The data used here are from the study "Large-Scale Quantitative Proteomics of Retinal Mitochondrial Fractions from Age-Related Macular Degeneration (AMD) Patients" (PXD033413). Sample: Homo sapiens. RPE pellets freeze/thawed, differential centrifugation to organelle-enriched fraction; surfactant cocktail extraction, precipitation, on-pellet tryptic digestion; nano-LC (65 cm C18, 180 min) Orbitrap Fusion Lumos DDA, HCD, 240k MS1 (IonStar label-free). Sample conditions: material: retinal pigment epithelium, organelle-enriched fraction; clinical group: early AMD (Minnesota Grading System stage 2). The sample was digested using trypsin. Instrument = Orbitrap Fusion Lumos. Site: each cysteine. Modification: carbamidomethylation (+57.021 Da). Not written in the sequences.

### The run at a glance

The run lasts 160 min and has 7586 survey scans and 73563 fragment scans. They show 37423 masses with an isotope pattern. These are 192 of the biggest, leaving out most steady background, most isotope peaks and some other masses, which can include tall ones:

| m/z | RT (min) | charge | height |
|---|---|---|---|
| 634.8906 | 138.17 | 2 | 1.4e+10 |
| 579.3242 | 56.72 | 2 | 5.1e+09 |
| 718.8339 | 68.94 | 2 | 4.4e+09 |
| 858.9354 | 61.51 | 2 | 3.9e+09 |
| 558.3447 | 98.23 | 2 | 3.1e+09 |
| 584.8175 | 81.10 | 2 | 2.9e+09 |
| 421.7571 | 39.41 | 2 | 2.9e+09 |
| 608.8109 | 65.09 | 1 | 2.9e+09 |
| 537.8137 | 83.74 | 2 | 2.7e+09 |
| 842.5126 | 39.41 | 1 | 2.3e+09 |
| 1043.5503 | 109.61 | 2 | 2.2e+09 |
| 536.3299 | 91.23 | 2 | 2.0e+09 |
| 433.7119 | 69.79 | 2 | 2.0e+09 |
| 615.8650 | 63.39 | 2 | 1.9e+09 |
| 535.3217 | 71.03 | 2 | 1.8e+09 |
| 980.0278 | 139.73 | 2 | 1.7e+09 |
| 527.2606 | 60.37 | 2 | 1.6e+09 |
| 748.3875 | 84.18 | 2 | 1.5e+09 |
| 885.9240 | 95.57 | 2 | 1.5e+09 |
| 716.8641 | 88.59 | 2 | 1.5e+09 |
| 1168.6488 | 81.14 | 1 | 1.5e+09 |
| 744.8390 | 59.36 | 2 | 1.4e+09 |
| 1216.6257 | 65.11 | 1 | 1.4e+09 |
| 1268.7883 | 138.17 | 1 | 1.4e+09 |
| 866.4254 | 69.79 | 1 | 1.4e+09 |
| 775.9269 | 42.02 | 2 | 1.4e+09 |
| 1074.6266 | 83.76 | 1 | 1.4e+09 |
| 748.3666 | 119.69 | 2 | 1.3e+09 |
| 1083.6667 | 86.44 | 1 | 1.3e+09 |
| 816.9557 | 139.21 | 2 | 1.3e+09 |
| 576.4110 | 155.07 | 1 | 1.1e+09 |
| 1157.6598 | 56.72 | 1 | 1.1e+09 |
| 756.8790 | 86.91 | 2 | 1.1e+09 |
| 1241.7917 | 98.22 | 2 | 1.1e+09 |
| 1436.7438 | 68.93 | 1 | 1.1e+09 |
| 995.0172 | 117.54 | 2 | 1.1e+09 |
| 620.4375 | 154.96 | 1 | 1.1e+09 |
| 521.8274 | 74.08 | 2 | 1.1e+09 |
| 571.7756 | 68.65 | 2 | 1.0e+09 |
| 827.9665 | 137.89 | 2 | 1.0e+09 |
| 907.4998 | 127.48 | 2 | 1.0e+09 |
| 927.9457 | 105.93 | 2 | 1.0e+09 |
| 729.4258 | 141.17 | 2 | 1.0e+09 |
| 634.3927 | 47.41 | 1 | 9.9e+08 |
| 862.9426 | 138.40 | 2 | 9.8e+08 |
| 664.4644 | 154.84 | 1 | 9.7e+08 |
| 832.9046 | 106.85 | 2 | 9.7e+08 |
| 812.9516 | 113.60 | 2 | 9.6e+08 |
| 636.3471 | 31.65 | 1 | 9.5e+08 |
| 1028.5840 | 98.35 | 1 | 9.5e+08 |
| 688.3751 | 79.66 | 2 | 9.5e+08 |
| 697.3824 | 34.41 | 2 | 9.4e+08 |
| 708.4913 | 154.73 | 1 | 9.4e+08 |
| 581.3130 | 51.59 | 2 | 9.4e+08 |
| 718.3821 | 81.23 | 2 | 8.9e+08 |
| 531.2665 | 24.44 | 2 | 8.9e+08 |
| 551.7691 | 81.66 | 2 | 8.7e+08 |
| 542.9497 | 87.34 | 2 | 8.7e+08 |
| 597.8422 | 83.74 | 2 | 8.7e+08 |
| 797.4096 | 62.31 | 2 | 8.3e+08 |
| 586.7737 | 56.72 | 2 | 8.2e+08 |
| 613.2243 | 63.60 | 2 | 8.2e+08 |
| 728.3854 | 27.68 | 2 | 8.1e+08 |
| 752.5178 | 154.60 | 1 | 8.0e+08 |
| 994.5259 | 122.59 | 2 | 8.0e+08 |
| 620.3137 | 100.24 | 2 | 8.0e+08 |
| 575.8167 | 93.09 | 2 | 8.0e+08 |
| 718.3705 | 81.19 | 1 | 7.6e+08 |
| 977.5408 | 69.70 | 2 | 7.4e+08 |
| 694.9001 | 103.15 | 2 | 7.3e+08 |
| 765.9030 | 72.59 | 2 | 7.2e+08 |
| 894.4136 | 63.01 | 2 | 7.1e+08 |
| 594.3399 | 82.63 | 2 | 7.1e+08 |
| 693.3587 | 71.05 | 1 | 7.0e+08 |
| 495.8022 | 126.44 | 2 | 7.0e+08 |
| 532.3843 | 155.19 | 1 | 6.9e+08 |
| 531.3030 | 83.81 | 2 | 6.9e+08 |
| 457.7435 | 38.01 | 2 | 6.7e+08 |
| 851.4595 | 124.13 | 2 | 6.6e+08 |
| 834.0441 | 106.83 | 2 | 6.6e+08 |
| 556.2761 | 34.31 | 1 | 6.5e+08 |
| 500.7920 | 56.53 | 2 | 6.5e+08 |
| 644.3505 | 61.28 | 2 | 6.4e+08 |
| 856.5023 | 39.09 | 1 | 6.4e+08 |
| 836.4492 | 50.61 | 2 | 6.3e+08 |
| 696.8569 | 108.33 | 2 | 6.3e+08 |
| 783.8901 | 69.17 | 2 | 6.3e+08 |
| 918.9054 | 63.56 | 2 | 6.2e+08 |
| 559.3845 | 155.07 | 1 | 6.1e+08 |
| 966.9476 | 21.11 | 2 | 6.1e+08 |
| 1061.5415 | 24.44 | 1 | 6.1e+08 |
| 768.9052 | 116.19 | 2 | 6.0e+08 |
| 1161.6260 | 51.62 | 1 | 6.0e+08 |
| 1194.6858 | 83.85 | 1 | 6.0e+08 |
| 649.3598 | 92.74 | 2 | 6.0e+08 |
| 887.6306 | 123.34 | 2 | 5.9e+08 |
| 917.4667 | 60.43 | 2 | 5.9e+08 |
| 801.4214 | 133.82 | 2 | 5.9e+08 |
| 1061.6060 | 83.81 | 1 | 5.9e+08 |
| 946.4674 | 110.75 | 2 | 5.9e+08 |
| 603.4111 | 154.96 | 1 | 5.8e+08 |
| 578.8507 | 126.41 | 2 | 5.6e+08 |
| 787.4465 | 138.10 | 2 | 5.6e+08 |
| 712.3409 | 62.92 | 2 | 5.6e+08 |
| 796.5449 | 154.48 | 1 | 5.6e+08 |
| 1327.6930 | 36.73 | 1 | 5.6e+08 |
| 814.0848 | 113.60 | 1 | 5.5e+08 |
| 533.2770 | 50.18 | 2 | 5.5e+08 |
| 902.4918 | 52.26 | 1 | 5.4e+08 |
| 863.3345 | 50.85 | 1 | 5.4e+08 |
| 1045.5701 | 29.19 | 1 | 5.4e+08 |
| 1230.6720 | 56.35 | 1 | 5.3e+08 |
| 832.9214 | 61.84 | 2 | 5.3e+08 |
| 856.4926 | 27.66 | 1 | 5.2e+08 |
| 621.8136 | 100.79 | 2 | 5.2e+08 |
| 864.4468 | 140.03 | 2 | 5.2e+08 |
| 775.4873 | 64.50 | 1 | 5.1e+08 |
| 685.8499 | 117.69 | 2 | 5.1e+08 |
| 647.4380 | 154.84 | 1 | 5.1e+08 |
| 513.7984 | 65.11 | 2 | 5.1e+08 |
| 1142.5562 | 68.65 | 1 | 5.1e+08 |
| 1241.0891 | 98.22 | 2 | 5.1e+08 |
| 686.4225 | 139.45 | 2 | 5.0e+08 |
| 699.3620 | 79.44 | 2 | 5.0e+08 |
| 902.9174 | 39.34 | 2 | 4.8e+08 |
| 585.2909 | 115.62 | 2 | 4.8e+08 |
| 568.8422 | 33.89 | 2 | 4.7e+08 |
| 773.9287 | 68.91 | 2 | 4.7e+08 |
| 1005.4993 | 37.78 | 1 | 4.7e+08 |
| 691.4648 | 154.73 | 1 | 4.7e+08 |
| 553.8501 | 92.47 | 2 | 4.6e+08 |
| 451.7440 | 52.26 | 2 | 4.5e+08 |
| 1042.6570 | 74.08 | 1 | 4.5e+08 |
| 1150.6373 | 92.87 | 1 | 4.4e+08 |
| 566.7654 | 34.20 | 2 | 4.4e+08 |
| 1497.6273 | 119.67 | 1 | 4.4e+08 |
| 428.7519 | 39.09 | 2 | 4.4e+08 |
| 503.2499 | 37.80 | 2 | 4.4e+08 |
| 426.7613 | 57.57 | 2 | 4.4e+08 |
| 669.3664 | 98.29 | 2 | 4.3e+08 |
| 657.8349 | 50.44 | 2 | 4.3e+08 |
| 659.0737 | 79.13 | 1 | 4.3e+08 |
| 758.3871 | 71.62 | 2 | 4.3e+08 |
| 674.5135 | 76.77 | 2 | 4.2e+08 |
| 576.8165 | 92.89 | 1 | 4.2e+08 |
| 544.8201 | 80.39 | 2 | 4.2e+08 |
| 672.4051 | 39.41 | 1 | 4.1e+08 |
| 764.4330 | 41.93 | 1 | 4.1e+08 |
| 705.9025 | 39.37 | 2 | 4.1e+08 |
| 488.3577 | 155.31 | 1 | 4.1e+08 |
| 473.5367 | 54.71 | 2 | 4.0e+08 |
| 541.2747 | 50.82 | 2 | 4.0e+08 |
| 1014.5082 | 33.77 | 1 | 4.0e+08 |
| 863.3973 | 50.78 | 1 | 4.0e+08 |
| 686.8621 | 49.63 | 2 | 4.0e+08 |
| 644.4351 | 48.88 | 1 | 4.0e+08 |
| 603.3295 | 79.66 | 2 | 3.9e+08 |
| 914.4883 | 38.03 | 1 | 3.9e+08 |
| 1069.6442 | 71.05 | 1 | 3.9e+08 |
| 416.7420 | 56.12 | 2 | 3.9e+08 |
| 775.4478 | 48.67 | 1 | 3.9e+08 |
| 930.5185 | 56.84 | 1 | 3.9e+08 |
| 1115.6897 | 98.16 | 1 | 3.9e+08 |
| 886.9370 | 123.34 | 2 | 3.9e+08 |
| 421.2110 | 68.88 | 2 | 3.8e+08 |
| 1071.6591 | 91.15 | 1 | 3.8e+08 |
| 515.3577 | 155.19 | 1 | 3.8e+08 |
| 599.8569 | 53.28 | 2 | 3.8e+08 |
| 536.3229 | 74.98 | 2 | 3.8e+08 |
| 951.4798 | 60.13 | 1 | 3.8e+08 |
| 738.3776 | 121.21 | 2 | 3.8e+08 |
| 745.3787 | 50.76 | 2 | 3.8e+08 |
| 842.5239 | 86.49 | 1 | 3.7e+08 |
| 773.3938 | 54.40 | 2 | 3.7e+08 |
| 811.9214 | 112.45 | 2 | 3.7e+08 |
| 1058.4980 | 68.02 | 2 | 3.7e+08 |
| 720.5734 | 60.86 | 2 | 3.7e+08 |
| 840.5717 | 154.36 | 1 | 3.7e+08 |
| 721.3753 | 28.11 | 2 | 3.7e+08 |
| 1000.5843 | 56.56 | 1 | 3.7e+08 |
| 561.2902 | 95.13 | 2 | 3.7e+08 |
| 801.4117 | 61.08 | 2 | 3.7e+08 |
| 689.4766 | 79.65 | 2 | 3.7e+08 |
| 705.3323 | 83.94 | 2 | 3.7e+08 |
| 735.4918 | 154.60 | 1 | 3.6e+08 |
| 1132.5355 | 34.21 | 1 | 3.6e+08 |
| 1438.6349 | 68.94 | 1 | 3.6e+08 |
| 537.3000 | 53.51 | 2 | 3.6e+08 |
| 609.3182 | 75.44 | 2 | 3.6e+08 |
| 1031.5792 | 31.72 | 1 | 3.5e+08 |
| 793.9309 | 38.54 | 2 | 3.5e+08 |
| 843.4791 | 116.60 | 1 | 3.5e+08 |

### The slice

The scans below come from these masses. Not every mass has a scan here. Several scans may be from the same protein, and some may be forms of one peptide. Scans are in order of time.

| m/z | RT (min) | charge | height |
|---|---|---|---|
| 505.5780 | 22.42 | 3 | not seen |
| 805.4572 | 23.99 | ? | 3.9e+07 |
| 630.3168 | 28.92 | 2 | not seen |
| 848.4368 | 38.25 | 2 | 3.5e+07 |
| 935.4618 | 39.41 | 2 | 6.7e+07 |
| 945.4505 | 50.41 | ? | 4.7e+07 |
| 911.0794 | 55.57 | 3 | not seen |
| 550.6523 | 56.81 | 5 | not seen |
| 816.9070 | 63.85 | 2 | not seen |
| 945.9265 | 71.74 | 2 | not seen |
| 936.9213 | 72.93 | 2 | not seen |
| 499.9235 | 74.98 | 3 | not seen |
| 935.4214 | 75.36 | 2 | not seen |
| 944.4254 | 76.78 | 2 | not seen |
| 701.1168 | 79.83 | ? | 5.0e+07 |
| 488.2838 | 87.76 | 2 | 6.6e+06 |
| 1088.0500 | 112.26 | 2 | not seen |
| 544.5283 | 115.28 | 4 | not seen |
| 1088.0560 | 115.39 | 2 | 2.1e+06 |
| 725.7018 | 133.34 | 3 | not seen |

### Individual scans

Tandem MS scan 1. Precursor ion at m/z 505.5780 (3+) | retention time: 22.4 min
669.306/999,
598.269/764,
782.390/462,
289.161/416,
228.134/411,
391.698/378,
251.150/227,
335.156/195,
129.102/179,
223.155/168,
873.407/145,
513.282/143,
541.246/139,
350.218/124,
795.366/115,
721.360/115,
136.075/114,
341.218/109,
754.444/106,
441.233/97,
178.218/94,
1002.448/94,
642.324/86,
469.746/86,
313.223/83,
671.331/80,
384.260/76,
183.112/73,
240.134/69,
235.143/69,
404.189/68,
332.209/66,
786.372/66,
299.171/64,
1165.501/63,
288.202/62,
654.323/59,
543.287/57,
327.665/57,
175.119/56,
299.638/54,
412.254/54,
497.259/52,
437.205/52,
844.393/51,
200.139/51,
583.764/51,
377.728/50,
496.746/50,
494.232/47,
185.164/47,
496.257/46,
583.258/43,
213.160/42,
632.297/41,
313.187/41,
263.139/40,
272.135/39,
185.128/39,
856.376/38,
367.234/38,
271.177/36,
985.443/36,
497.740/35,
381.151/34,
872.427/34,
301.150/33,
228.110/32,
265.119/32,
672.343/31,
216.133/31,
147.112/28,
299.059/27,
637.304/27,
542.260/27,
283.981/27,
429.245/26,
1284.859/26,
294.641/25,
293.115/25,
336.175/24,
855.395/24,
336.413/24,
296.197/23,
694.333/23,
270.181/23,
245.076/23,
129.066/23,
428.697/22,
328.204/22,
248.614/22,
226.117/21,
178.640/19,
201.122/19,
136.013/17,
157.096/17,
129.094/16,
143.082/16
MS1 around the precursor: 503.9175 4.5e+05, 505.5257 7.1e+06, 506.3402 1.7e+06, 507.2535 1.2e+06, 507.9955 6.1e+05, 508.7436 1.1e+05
Putative IDs:
1. HLVYESDQNKD(-h2o)GK - 85%
2. none of these - 15%
From: Calumenin (CALU, O43852)
Ions assigned:
y1: 147.11
y3: 301.15
y4: 429.25
y5: 543.29
y6 2+: 336.18
y7: 786.37
y8: 873.41
y8 2+: 437.21
y9: 1002.45
y10: 1165.50
y10 2+: 583.26
b2: 251.15
b3: 350.22
b4: 513.28
b5: 642.32
y1-H2O: 129.10
y5-H2O 2+: 263.14
y6-NH3: 654.32
y6-NH3 2+: 327.67
y8-H2O: 855.40
y8-NH3: 856.38
y8-NH3 2+: 428.70
b3-H2O: 332.21
a2: 223.16
Imm-Y: 136.08
y10 2+ 13C: 583.76

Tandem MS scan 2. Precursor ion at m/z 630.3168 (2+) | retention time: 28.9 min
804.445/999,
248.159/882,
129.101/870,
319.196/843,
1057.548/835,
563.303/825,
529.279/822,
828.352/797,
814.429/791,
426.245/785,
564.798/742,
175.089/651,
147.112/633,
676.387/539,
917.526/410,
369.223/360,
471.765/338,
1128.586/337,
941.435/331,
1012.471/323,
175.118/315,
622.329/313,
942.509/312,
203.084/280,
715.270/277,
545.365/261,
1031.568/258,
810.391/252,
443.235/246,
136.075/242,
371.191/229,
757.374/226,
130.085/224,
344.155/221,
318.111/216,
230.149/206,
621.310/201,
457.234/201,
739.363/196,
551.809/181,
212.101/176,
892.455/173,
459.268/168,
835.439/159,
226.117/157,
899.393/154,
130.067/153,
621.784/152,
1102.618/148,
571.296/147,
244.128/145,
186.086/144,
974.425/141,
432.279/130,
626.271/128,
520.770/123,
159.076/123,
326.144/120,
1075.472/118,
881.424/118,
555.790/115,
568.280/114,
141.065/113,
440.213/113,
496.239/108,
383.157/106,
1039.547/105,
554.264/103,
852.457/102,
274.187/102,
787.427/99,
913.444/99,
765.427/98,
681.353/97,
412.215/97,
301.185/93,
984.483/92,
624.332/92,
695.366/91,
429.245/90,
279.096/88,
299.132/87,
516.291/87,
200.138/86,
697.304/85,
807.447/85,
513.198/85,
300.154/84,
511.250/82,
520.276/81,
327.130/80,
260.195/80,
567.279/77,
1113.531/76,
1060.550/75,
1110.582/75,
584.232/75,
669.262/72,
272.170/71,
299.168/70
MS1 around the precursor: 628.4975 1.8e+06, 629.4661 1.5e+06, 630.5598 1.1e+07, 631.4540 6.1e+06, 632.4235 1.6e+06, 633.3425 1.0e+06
Putative IDs:
1. MADKD(-h2o)GDLIATK - 45%
2. MADKDGD(-h2o)LIATK - 45%
The site of the modification is ambiguous.
From: Calumenin (CALU, O43852)
Ions assigned for the first candidate:
y1: 147.11
y2: 248.16
y3: 319.20
y4: 432.28
y5: 545.37
y8: 814.43
y9 2+: 471.77
y10: 1057.55
y10 2+: 529.28
y11: 1128.59
y11 2+: 564.80
b2: 203.08
b3: 318.11
b7: 715.27
b8: 828.35
b9: 941.44
b10: 1012.47
y1-H2O: 129.10
y1-NH3: 130.09
y2-H2O: 230.15
y3-H2O: 301.19
y10-H2O: 1039.55
y10-H2O 2+: 520.28
y10-NH3 2+: 520.77
y11-H2O: 1110.58
y11-H2O 2+: 555.79
a2: 175.09
a9: 913.44
a10: 984.48
prec-H2O 2+: 621.31
int KD(-h2o): 226.12
int DK: 244.13
int D(-h2o)GDL: 383.16

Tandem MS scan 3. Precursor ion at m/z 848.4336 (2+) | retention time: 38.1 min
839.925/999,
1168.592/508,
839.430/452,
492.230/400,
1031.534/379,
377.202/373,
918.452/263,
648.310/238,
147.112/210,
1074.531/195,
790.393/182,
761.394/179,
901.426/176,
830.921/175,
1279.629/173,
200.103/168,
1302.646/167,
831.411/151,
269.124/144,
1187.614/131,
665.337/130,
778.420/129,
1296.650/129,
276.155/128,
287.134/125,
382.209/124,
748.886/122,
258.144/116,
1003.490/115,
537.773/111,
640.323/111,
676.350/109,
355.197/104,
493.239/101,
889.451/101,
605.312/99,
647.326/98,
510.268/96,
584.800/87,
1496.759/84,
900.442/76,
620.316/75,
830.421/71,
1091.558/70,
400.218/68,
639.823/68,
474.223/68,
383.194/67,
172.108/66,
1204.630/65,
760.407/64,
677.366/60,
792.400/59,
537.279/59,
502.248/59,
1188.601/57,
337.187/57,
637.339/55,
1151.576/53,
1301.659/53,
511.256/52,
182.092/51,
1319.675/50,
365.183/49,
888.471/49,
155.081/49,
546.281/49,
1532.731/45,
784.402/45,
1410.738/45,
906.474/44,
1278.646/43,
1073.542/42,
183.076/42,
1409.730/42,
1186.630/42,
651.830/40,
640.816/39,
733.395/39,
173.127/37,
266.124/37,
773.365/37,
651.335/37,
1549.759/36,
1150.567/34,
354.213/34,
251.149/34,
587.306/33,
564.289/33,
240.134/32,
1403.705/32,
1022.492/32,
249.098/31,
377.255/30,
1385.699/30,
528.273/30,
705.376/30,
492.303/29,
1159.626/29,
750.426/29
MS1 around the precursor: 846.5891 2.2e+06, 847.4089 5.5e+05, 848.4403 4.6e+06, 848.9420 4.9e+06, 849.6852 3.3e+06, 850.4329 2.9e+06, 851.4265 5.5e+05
Putative IDs:
1. QASIQHIQNAIDTEK - 99%
From: ATP synthase peripheral stalk subunit b, mitochondrial (ATP5PB, P24539)
Ions assigned:
y1: 147.11
y2: 276.16
y3: 377.20
y4: 492.23
y5: 605.31
y6: 676.35
y7: 790.39
y8: 918.45
y9: 1031.53
y10: 1168.59
y10 2+: 584.80
y11: 1296.65
y12: 1409.73
y12 2+: 705.38
y13: 1496.76
y13 2+: 748.89
y14 2+: 784.40
b2: 200.10
b3: 287.13
b4: 400.22
b5: 528.27
b6: 665.34
b7: 778.42
b8: 906.47
b10: 1091.56
b10 2+: 546.28
b11: 1204.63
b12: 1319.68
b14: 1549.76
y2-H2O: 258.14
y4-H2O: 474.22
y5-H2O: 587.31
y7-NH3: 773.37
y8-H2O: 900.44
y8-NH3: 901.43
y10-NH3: 1151.58
y11-H2O: 1278.65
y11-NH3: 1279.63
y11-H2O 2+: 639.82
b2-H2O: 182.09
b2-NH3: 183.08
b3-H2O: 269.12
b4-H2O: 382.21
b4-NH3: 383.19
b5-H2O: 510.27
b6-H2O: 647.33
b6-NH3: 648.31
b7-H2O: 760.41
b7-NH3: 761.39
b8-H2O: 888.47
b8-NH3: 889.45
b9-NH3: 1003.49
b9-NH3 2+: 502.25
b10-H2O: 1073.54
b10-NH3: 1074.53
b10-H2O 2+: 537.28
b10-NH3 2+: 537.77
b11-H2O: 1186.63
b11-NH3: 1187.61
b12-H2O: 1301.66
b12-NH3: 1302.65
b12-H2O 2+: 651.34
b12-NH3 2+: 651.83
b14-NH3: 1532.73
a2: 172.11
a6: 637.34
a7: 750.43
prec-H2O 2+: 839.43
prec-NH3 2+: 839.93
int HI: 251.15
int QH: 266.12
y12 13C: 1410.74

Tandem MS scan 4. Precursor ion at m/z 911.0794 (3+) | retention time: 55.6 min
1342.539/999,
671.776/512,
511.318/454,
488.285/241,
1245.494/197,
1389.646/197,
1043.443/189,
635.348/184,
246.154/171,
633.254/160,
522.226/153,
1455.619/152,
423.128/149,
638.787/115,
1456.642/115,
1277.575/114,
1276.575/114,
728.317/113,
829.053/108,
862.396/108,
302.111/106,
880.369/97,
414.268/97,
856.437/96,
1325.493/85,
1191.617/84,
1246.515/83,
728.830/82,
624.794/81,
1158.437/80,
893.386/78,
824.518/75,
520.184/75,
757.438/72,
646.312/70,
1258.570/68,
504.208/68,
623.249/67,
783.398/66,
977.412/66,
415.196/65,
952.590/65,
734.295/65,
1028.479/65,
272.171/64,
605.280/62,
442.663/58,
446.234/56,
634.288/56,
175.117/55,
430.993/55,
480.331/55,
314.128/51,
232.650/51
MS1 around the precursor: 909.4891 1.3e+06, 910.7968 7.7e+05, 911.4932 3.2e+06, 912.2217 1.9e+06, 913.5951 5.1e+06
Putative IDs:
1. MDKEETKDWILPSDYD(-h2o)HAEAEAR - 85%
2. none of these - 15%
From: Calumenin (CALU, O43852)
Ions assigned:
y1: 175.12
y2: 246.15
y4: 446.23
y6: 646.31
y8: 880.37
y9: 1043.44
y9 2+: 522.23
y11: 1245.49
y11 2+: 623.25
y12: 1342.54
y12 2+: 671.78
y13: 1455.62
y13 2+: 728.32
y21 3+: 829.05
b4: 504.21
b5: 633.25
b6: 734.30
b7: 862.40
b8: 977.41
b10: 1276.58
b10 2+: 638.79
b11: 1389.65
b10-H2O: 1258.57
int DWI: 415.20
b10 13C: 1277.58

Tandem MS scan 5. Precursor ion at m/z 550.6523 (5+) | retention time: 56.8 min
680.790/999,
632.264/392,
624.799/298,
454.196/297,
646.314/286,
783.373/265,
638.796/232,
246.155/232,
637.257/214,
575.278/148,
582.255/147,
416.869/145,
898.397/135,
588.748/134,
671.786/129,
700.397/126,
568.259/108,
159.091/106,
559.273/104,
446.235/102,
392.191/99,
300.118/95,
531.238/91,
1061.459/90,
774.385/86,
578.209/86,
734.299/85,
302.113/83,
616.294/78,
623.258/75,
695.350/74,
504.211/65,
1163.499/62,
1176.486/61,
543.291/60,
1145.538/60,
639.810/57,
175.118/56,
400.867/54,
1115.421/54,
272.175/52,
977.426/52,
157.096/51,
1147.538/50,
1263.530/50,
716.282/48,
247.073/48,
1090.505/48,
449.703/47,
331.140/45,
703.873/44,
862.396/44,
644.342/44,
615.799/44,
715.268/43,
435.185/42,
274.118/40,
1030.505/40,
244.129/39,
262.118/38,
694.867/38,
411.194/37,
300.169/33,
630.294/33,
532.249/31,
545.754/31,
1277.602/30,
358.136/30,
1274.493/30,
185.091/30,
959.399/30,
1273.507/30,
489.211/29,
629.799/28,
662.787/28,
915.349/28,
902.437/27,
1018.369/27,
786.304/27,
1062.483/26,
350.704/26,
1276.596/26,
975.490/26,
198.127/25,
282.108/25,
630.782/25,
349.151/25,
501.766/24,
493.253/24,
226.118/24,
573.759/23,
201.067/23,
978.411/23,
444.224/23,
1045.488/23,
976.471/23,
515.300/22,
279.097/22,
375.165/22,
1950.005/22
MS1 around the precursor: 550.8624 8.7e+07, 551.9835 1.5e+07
Against scan 4, this peptide measures about 18.01 Da heavier. The peaks in common include scan 4's b7, b8, b10, b10 2+, y1, y2, y4 and y6. Shifted by that mass, divided by the ion's charge: that scan's y8 to 898.40, y9 to 1061.46, y9 2+ to 531.24, y11 to 1263.53, y11 2+ to 632.26.
Putative IDs:
1. MDKEETKDWILPSDYDHAEAEAR - 99%
From: Calumenin (CALU, O43852)
Ions assigned:
y1: 175.12
y2: 246.16
y4: 446.24
y5: 575.28
y6: 646.31
y7: 783.37
y7 2+: 392.19
y8: 898.40
y8 2+: 449.70
y9: 1061.46
y9 2+: 531.24
y10: 1176.49
y10 2+: 588.75
y11: 1263.53
y11 2+: 632.26
y12 2+: 680.79
y12 3+: 454.20
b2: 247.07
b3: 375.17
b4: 504.21
b6: 734.30
b7: 862.40
b8: 977.43
b8 2+: 489.21
b9: 1163.50
b9 2+: 582.26
b10: 1276.60
b10 2+: 638.80
y11-H2O 2+: 623.26
y12-H2O 2+: 671.79
b3-NH3: 358.14
b6-H2O: 716.28
b8-H2O: 959.40
b10-H2O 2+: 629.80
int PS-CO: 157.10
int PS: 185.09
int DK: 244.13
int WI-CO: 272.18
int DW-CO: 274.12
int DY: 279.10
int PSD-H2O: 282.11
int PSD: 300.12
int WI: 300.17
int DW: 302.11
int KDWI: 543.29
int PSDYD: 578.21
int PSDYDH: 715.27
Imm-W: 159.09
b10 13C: 1277.60

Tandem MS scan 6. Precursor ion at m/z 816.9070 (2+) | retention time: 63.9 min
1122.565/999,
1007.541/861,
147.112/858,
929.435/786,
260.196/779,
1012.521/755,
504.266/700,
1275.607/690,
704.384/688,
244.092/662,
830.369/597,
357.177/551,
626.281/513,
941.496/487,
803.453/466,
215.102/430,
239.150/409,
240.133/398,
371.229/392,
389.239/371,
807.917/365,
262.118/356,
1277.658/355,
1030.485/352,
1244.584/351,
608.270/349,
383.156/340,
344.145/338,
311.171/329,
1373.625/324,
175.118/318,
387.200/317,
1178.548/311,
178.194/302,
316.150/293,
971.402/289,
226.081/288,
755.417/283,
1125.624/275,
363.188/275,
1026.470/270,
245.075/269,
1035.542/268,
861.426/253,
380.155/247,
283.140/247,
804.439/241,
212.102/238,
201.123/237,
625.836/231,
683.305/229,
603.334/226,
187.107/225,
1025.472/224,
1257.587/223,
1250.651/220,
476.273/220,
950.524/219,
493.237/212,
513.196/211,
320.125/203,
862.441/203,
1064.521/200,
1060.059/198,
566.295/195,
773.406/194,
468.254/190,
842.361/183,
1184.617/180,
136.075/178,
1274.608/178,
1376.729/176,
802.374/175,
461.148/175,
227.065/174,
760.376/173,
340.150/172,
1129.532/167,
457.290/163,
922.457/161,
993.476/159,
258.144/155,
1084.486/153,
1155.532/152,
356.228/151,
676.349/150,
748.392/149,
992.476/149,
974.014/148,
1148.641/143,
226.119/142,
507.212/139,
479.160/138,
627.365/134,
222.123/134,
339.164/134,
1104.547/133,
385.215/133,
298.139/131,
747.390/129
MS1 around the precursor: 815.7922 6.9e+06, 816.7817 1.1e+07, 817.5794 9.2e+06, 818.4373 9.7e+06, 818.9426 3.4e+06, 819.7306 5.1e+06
Putative IDs:
1. ID(-h2o)GDKDGFVTVDELK - 45%
2. IDGD(-h2o)KDGFVTVDELK - 45%
The site of the modification is ambiguous.
From: Calumenin (CALU, O43852)
Ions assigned for the first candidate:
y1: 147.11
y2: 260.20
y3: 389.24
y4: 504.27
y5: 603.33
y6: 704.38
y7: 803.45
y8: 950.52
y9: 1007.54
y10: 1122.57
y11: 1250.65
y11 2+: 625.84
y14 2+: 760.38
b4: 383.16
b6: 626.28
b7: 683.31
b8: 830.37
b9: 929.44
b10: 1030.49
b12: 1244.58
b13: 1373.63
y3-H2O: 371.23
y10-H2O: 1104.55
b5-H2O: 493.24
b6-H2O: 608.27
a3: 240.13
a8: 802.37
int VD-CO: 187.11
int VT: 201.12
int VD: 215.10
int DE-H2O: 227.07
int DE: 245.08
int TVD-H2O: 298.14
int TVD: 316.15
int DGF: 320.13
int VDE: 344.15

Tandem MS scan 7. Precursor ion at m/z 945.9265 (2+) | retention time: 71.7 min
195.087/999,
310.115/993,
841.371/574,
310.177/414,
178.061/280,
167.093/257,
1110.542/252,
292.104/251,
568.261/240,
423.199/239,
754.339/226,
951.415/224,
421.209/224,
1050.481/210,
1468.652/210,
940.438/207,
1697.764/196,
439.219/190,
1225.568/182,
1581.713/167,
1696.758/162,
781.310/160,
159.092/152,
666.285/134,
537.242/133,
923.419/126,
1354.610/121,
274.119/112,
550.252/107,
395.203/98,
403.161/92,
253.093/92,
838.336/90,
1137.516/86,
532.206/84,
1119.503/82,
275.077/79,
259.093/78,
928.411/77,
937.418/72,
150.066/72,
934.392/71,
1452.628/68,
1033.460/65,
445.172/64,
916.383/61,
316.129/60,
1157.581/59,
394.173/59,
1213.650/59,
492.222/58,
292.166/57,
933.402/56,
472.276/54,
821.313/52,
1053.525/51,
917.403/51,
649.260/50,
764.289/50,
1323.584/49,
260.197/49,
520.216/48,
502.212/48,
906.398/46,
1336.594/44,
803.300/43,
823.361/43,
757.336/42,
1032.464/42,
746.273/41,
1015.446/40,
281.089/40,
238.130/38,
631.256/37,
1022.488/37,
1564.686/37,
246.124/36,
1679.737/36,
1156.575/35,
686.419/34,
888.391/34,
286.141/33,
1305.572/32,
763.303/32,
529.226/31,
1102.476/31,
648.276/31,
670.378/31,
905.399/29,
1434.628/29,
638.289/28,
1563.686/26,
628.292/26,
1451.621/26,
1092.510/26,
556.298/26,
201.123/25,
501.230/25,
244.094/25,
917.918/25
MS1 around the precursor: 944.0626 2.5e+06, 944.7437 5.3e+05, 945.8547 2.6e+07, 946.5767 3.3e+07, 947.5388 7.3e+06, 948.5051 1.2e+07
Putative IDs:
1. GHDLNEDGLVSWEEYK - 99%
From: Calumenin (CALU, O43852)
Ions assigned:
y2: 310.18
y3: 439.22
y4: 568.26
y5: 754.34
y6: 841.37
y7: 940.44
y8: 1053.53
y9: 1110.54
y10: 1225.57
y11: 1354.61
y12: 1468.65
y14: 1696.76
y15 2+: 917.40
b2: 195.09
b3: 310.12
b4: 423.20
b5: 537.24
b6: 666.29
b7: 781.31
b8: 838.34
b9: 951.42
b10: 1050.48
b11: 1137.52
b12: 1323.58
b13: 1452.63
y2-H2O: 292.17
y3-H2O: 421.21
y4-H2O: 550.25
y6-H2O: 823.36
y7-NH3: 923.42
y11-H2O: 1336.59
y12-NH3: 1451.62
y14-NH3: 1679.74
b3-H2O: 292.10
b5-NH3: 520.22
b6-H2O: 648.28
b6-NH3: 649.26
b7-H2O: 763.30
b7-NH3: 764.29
b8-NH3: 821.31
b9-H2O: 933.40
b9-NH3: 934.39
b10-H2O: 1032.46
b10-NH3: 1033.46
b11-H2O: 1119.50
b12-H2O: 1305.57
b13-H2O: 1434.63
b14-H2O: 1563.69
a2: 167.09
a4: 395.20
a6: 638.29
a10: 1022.49
prec-NH3 2+: 937.42
int NE: 244.09
int SW-CO: 246.12
int HD: 253.09
int EE: 259.09
int SW: 274.12
int DGL: 286.14
int WE: 316.13
int SWE: 403.16
int WEE: 445.17
int SWEE: 532.21
Imm-W: 159.09
b14-H2O 13C: 1564.69
y14 13C: 1697.76

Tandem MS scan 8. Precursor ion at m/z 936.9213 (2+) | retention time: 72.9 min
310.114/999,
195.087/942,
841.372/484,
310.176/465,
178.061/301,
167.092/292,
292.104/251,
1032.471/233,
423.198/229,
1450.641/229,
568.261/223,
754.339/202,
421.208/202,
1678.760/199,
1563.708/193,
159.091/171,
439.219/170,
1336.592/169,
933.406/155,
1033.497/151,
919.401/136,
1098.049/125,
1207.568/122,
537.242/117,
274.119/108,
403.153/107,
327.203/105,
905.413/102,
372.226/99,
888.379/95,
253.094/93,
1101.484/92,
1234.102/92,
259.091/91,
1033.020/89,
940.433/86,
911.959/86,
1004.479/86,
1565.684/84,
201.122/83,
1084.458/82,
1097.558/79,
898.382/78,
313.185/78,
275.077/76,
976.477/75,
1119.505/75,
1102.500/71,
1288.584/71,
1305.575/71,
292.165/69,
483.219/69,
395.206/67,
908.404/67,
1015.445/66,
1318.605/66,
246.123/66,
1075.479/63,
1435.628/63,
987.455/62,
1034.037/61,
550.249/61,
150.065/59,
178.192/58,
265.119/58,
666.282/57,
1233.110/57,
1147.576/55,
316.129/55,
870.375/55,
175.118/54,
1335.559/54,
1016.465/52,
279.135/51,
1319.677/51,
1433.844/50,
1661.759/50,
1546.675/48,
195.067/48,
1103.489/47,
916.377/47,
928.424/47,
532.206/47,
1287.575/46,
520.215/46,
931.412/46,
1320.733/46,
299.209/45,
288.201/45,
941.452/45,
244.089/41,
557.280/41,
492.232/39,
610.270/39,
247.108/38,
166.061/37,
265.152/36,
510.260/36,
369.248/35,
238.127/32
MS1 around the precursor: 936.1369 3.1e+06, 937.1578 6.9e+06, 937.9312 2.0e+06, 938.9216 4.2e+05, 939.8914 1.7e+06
Compared with scan 7, the neutral mass is about 18.01 Da lighter. The peaks in common include that scan's b5, b6, y2, y3, y4, y5, y6 and y7. Shifted by that mass: scan 7's b9 to 933.41, b10 to 1032.47, b11 to 1119.51, b12 to 1305.58, y10 to 1207.57.
Putative IDs:
1. GHDLNED(-h2o)GLVSWEEYK - 85%
2. none of these - 15%
From: Calumenin (CALU, O43852)
Ions assigned:
y2: 310.18
y3: 439.22
y4: 568.26
y5: 754.34
y6: 841.37
y7: 940.43
y10: 1207.57
y11: 1336.59
y12: 1450.64
y14: 1678.76
y15 2+: 908.40
b2: 195.09
b3: 310.11
b4: 423.20
b5: 537.24
b6: 666.28
b9: 933.41
b10: 1032.47
b11: 1119.51
b12: 1305.58
y2-H2O: 292.17
y3-H2O: 421.21
y4-H2O: 550.25
y11-H2O: 1318.61
b3-H2O: 292.10
b5-NH3: 520.22
b9-NH3: 916.38
b10-NH3: 1015.45
b11-H2O: 1101.48
b12-H2O: 1287.58
a2: 167.09
a4: 395.21
a9: 905.41
a10: 1004.48
int SW-CO: 246.12
int HD: 253.09
int EE: 259.09
int SW: 274.12
int WE: 316.13
int SWEE: 532.21
Imm-W: 159.09
b12-H2O 13C: 1288.58

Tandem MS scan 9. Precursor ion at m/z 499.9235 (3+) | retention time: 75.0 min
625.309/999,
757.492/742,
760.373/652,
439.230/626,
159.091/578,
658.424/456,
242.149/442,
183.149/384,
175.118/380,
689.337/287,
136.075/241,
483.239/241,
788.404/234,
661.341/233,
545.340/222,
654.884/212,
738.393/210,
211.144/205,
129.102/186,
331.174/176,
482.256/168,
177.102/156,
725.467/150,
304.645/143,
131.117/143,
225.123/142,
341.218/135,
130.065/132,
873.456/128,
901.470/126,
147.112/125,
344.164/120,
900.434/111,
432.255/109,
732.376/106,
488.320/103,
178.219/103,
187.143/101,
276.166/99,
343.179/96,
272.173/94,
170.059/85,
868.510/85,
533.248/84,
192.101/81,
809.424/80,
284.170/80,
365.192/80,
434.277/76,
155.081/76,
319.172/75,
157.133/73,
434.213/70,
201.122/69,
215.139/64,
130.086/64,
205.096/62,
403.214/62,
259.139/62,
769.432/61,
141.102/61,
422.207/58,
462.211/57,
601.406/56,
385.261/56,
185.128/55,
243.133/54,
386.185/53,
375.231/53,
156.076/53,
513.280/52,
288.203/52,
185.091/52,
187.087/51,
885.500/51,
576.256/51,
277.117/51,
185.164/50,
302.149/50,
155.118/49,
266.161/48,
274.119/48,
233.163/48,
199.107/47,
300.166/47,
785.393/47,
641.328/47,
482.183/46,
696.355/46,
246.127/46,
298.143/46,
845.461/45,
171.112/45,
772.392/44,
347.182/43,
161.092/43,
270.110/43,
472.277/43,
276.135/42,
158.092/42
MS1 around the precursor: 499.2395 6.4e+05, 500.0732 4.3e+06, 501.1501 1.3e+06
Putative IDs:
1. NLHGD(-h2o)GIALWYTR - 80%
2. none of these - 20%
From: Vesicular integral-membrane protein VIP36 (LMAN2, Q12907), if the peptide is right
Ions assigned:
y1: 175.12
y2: 276.17
y3: 439.23
y4: 625.31
y5: 738.39
y6: 809.42
b3: 365.19
b6: 576.26
b7: 689.34
b8: 760.37
b9: 873.46
y1-NH3: 158.09
y2-NH3: 259.14
y4-NH3 2+: 304.65
b3-H2O: 347.18
a7: 661.34
a8: 732.38
a9: 845.46
int GIA: 242.15
Imm-Y: 136.08
Imm-W: 159.09

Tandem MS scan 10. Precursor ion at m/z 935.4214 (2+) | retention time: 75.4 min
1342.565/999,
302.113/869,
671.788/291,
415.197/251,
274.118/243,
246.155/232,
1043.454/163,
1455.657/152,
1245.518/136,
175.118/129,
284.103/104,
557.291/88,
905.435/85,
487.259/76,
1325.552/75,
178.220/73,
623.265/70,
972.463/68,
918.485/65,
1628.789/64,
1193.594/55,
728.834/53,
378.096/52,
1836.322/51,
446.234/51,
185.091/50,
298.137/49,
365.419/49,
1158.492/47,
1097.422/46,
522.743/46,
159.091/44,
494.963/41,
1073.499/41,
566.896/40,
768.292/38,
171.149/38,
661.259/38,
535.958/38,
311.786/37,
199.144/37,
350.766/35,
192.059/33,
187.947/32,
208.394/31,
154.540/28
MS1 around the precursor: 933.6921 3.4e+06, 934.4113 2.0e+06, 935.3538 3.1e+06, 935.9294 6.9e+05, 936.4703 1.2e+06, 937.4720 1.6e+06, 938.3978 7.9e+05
Compared with scan 4, this peptide measures about 861.39 Da lighter. The peaks in common include scan 4's y1, y2, y4, y9, y11, y12 and y12 2+. Moved by the same mass: scan 4's b10 to 415.20 (b3 here).
Putative IDs:
1. DWILPSDYD(-h2o)HAEAEAR - 75%
2. DWILPSDYDHAE(-h2o)AEAR - 5%
3. none of these - 20%
The site of the modification is ambiguous.
From: Calumenin (CALU, O43852)
Ions assigned for the first candidate:
y1: 175.12
y2: 246.16
y4: 446.23
y9: 1043.45
y10: 1158.49
y11: 1245.52
y11 2+: 623.27
y12: 1342.57
y12 2+: 671.79
y13: 1455.66
b2: 302.11
b3: 415.20
y12-NH3: 1325.55
b2-H2O: 284.10
b8-H2O: 972.46
a2: 274.12
int PS: 185.09
Imm-W: 159.09

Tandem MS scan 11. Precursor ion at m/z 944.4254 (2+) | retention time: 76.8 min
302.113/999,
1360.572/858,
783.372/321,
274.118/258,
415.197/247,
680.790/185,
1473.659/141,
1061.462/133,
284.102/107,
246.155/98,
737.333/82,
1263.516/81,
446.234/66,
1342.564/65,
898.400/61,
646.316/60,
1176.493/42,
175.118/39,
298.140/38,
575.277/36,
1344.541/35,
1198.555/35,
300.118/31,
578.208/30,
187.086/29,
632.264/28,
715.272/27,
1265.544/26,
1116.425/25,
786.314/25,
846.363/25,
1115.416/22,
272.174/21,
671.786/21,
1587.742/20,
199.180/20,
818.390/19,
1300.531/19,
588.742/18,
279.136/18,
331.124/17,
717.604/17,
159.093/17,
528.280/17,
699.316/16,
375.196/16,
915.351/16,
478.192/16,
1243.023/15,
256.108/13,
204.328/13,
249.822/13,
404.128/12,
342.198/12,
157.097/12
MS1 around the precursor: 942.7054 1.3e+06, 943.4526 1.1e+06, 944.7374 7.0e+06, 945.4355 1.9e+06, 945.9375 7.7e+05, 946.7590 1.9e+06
Compared with scan 5, the neutral mass is about 861.39 Da lighter. The peaks in common include scan 5's y7, y8, y9, y10, y10 2+, y11, y11 2+ and y12 2+. Moved by the same mass: that scan's b9 to 302.11 (b2 here), b10 to 415.20 (b3 here).
Putative IDs:
1. DWILPSDYDHAEAEAR - 99%
From: Calumenin (CALU, O43852)
Ions assigned:
y1: 175.12
y2: 246.16
y3: 375.20
y4: 446.23
y5: 575.28
y6: 646.32
y7: 783.37
y8: 898.40
y9: 1061.46
y10: 1176.49
y10 2+: 588.74
y11: 1263.52
y11 2+: 632.26
y12: 1360.57
y12 2+: 680.79
y13: 1473.66
y13 2+: 737.33
b2: 302.11
b3: 415.20
b4: 528.28
y12-H2O: 1342.56
y12-H2O 2+: 671.79
b2-H2O: 284.10
a2: 274.12
int PSD: 300.12
int PSDYD: 578.21
Imm-W: 159.09

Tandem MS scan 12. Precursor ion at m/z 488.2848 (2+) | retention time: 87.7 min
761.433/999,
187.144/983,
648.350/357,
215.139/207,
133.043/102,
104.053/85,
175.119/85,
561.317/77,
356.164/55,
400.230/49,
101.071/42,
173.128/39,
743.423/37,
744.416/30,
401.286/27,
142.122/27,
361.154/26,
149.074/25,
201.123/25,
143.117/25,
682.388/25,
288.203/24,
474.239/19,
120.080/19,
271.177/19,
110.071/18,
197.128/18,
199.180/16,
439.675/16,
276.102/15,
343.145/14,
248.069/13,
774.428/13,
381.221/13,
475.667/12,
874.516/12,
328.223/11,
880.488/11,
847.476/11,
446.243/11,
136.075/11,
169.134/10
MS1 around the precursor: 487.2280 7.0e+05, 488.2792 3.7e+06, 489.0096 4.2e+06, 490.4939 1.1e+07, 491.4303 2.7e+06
Putative IDs:
1. TILSCILR - 99%
From: Cytochrome P450 4V2 (CYP4V2, Q6ZWL3)
Ions assigned:
y1: 175.12
y2: 288.20
y3: 401.29
y4: 561.32
y5: 648.35
y6: 761.43
y6 2+: 381.22
y7: 874.52
b2: 215.14
b3: 328.22
y2-NH3: 271.18
y6-H2O: 743.42
b2-H2O: 197.13
a2: 187.14
int LS-CO: 173.13
int LS: 201.12
int SC: 248.07
int LSC-H2O: 343.15
int LSC: 361.15
int ILSC: 474.24
Imm-C(cam): 133.04

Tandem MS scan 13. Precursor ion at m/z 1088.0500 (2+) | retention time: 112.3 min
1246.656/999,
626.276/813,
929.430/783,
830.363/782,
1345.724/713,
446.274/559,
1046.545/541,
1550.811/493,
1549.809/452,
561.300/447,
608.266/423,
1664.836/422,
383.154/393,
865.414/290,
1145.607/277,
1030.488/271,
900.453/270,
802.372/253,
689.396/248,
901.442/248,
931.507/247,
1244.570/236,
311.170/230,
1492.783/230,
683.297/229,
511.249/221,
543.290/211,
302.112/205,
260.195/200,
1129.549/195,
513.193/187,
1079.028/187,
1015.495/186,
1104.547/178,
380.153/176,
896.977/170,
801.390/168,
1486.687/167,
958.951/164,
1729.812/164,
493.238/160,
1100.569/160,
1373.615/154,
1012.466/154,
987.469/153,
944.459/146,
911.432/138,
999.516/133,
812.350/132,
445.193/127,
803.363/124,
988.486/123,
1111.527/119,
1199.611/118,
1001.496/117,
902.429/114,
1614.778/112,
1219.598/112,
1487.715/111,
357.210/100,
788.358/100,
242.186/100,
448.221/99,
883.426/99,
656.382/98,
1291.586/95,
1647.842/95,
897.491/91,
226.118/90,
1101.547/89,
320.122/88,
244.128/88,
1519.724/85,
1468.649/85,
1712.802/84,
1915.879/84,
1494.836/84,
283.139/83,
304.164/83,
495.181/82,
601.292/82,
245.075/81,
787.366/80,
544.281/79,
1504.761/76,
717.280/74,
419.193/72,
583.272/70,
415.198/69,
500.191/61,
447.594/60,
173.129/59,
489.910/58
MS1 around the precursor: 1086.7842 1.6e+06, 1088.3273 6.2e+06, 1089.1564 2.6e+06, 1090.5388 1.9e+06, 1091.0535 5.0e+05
Putative IDs:
1. ID(-h2o)GDKDGFVTVDELKDWIK - 45%
2. IDGD(-h2o)KDGFVTVDELKDWIK - 45%
The site of the modification is ambiguous.
From: Calumenin (CALU, O43852)
Ions assigned for the first candidate:
y2: 260.20
y3: 446.27
y4: 561.30
y5: 689.40
y7: 931.51
y8: 1046.55
y9: 1145.61
y10: 1246.66
y11: 1345.72
y12: 1492.78
y13: 1549.81
y14: 1664.84
y15 2+: 896.98
b4: 383.15
b5: 511.25
b6: 626.28
b7: 683.30
b8: 830.36
b9: 929.43
b10: 1030.49
b11: 1129.55
b12: 1244.57
b13: 1373.62
b14: 1486.69
b15: 1614.78
b16: 1729.81
b16 2+: 865.41
b17: 1915.88
y2-H2O: 242.19
y4-H2O: 543.29
y4-NH3: 544.28
y14-NH3: 1647.84
b5-H2O: 493.24
b6-H2O: 608.27
b8-H2O: 812.35
b9-H2O: 911.43
b10-H2O: 1012.47
b11-H2O: 1111.53
b16-NH3: 1712.80
a8: 802.37
a9: 901.44
a11: 1101.55
prec-H2O 2+: 1079.03
int DK: 244.13
int DE: 245.08
int DW: 302.11
int GFV: 304.16
int DGF: 320.12
int LKD: 357.21
int DWI: 415.20
int DGFV: 419.19
int TVDE: 445.19
y13 13C: 1550.81

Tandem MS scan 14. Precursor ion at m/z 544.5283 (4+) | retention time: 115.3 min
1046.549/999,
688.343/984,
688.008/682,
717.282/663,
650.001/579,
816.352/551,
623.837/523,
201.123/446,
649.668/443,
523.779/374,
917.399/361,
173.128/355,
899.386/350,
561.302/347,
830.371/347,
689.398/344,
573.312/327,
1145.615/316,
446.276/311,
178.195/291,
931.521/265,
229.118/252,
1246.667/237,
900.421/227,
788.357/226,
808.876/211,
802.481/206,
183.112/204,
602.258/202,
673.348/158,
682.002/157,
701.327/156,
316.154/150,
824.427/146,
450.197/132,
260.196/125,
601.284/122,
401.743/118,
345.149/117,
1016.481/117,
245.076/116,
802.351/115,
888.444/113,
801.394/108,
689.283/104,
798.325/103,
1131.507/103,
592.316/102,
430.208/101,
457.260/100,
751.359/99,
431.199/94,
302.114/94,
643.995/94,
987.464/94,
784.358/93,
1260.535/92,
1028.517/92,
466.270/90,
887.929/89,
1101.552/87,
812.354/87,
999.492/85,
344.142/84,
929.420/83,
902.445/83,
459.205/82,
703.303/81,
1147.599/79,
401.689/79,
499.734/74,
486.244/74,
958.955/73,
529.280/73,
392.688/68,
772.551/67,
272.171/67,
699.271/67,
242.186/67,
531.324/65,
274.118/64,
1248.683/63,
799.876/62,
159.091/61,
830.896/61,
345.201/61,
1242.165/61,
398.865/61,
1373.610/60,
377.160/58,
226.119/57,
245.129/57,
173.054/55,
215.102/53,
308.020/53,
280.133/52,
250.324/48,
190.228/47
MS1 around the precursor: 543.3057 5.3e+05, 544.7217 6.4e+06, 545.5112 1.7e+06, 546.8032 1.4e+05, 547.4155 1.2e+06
Putative IDs:
1. IDGD(-h2o)KDGFVTVDELKDWIK - 40%
2. IDGDKD(-h2o)GFVTVDELKDWIK - 40%
3. none of these - 20%
The site of the modification is ambiguous.
From: Calumenin (CALU, O43852), if the peptide is right
Ions assigned for the first candidate:
y2: 260.20
y3: 446.28
y4: 561.30
y5: 689.40
y5 2+: 345.20
y6: 802.48
y6 2+: 401.74
y7: 931.52
y7 2+: 466.27
y8: 1046.55
y8 2+: 523.78
y9: 1145.62
y9 2+: 573.31
y10: 1246.67
y10 2+: 623.84
y17 3+: 649.67
y18 3+: 688.01
b2: 229.12
b8: 830.37
b13: 1373.61
y2-H2O: 242.19
y7-H2O 2+: 457.26
b8-H2O: 812.35
a2: 201.12
int DG: 173.05
int VD: 215.10
int D(-h2o)K: 226.12
int DE: 245.08
int DW-CO: 274.12
int DW: 302.11
int VDE: 344.14
int KDW: 430.21
Imm-W: 159.09
y17 3+ 13C: 650.00
y18 3+ 13C: 688.34

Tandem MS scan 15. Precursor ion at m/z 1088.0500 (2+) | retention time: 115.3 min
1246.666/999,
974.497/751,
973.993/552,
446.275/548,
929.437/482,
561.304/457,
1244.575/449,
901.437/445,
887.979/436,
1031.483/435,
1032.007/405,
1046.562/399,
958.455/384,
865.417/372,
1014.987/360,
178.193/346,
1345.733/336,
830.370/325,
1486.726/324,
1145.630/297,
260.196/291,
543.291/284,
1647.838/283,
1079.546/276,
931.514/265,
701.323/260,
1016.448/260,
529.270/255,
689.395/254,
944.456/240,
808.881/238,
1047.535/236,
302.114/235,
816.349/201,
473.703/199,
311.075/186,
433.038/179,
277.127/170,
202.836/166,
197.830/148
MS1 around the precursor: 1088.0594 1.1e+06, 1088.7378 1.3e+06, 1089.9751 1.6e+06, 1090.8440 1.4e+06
Putative IDs:
1. IDGDKD(-h2o)GFVTVDELKDWIK - 75%
2. IDGD(-h2o)KDGFVTVDELKDWIK - 10%
3. none of these - 15%
The site of the modification is ambiguous.
From: Calumenin (CALU, O43852)
Ions assigned for the first candidate:
y2: 260.20
y3: 446.28
y4: 561.30
y5: 689.40
y7: 931.51
y8: 1046.56
y9: 1145.63
y10: 1246.67
y11: 1345.73
y15 2+: 887.98
y17 2+: 973.99
b5: 529.27
b8: 830.37
b9: 929.44
b12: 1244.58
b14: 1486.73
b16 2+: 865.42
b17 2+: 958.46
b18 2+: 1014.99
y4-H2O: 543.29
a9: 901.44
prec-NH3 2+: 1079.55
int DW: 302.11
y17 2+ 13C: 974.50

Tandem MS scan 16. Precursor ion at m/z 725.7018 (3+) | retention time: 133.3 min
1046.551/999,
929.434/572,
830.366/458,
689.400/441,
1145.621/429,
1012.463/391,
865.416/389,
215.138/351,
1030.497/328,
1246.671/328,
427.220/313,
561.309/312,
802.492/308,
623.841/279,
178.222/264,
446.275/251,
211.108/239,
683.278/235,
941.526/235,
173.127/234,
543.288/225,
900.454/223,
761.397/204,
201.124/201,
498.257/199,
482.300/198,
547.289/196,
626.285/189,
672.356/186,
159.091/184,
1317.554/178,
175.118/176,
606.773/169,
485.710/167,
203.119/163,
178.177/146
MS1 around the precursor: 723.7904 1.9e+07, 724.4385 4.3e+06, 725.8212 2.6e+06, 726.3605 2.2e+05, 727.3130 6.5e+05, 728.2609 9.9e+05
Putative IDs:
1. ID(-h2o)GDKDGFVTVDELKDWIK - 80%
2. none of these - 20%
From: Calumenin (CALU, O43852), if the peptide is right
Ions assigned:
y3: 446.28
y4: 561.31
y5: 689.40
y6: 802.49
y8: 1046.55
y9: 1145.62
y10: 1246.67
y10 2+: 623.84
b2: 211.11
b6: 626.29
b8: 830.37
b9: 929.43
b10: 1030.50
b16 2+: 865.42
y4-H2O: 543.29
b10-H2O: 1012.46
int VT-CO: 173.13
int VT: 201.12
Imm-W: 159.09

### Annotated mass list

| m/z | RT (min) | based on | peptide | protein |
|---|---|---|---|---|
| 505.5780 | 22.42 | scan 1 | HLVYESDQNKD(-h2o)GK | CALU |
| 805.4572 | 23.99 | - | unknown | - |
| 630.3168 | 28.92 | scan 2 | MADKD(-h2o)GDLIATK (site uncertain) | CALU |
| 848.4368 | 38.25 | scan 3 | QASIQHIQNAIDTEK | ATP5PB |
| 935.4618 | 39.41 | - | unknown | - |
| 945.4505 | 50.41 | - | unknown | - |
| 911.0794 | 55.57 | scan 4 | MDKEETKDWILPSDYD(-h2o)HAEAEAR | CALU |
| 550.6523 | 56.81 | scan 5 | MDKEETKDWILPSDYDHAEAEAR | CALU |
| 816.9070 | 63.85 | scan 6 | ID(-h2o)GDKDGFVTVDELK (site uncertain) | CALU |
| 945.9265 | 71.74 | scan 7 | GHDLNEDGLVSWEEYK | CALU |
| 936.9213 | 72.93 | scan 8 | GHDLNED(-h2o)GLVSWEEYK | CALU |
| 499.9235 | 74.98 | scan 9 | NLHGD(-h2o)GIALWYTR (uncertain) | LMAN2, if the peptide is right |
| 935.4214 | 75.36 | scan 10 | DWILPSDYD(-h2o)HAEAEAR (site uncertain) | CALU |
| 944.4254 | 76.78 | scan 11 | DWILPSDYDHAEAEAR | CALU |
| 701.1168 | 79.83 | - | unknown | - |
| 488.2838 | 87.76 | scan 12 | TILSCILR | CYP4V2 |
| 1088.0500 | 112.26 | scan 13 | ID(-h2o)GDKDGFVTVDELKDWIK (site uncertain) | CALU |
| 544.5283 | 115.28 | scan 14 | IDGD(-h2o)KDGFVTVDELKDWIK (only a guess) | CALU, if the peptide is right |
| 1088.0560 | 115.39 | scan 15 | IDGDKD(-h2o)GFVTVDELKDWIK (site uncertain) | CALU |
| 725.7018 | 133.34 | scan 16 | ID(-h2o)GDKDGFVTVDELKDWIK (uncertain) | CALU, if the peptide is right |

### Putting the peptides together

- Scans 1, 2, 4, 5, 6, 7, 8, 10, 11, 13 and 15: 7 peptides of Calumenin (CALU, O43852). These scans cover residues 80-98, 115-130, 162-173 and 249-284 of its 315 residues. Scans 14 and 16 may belong here too.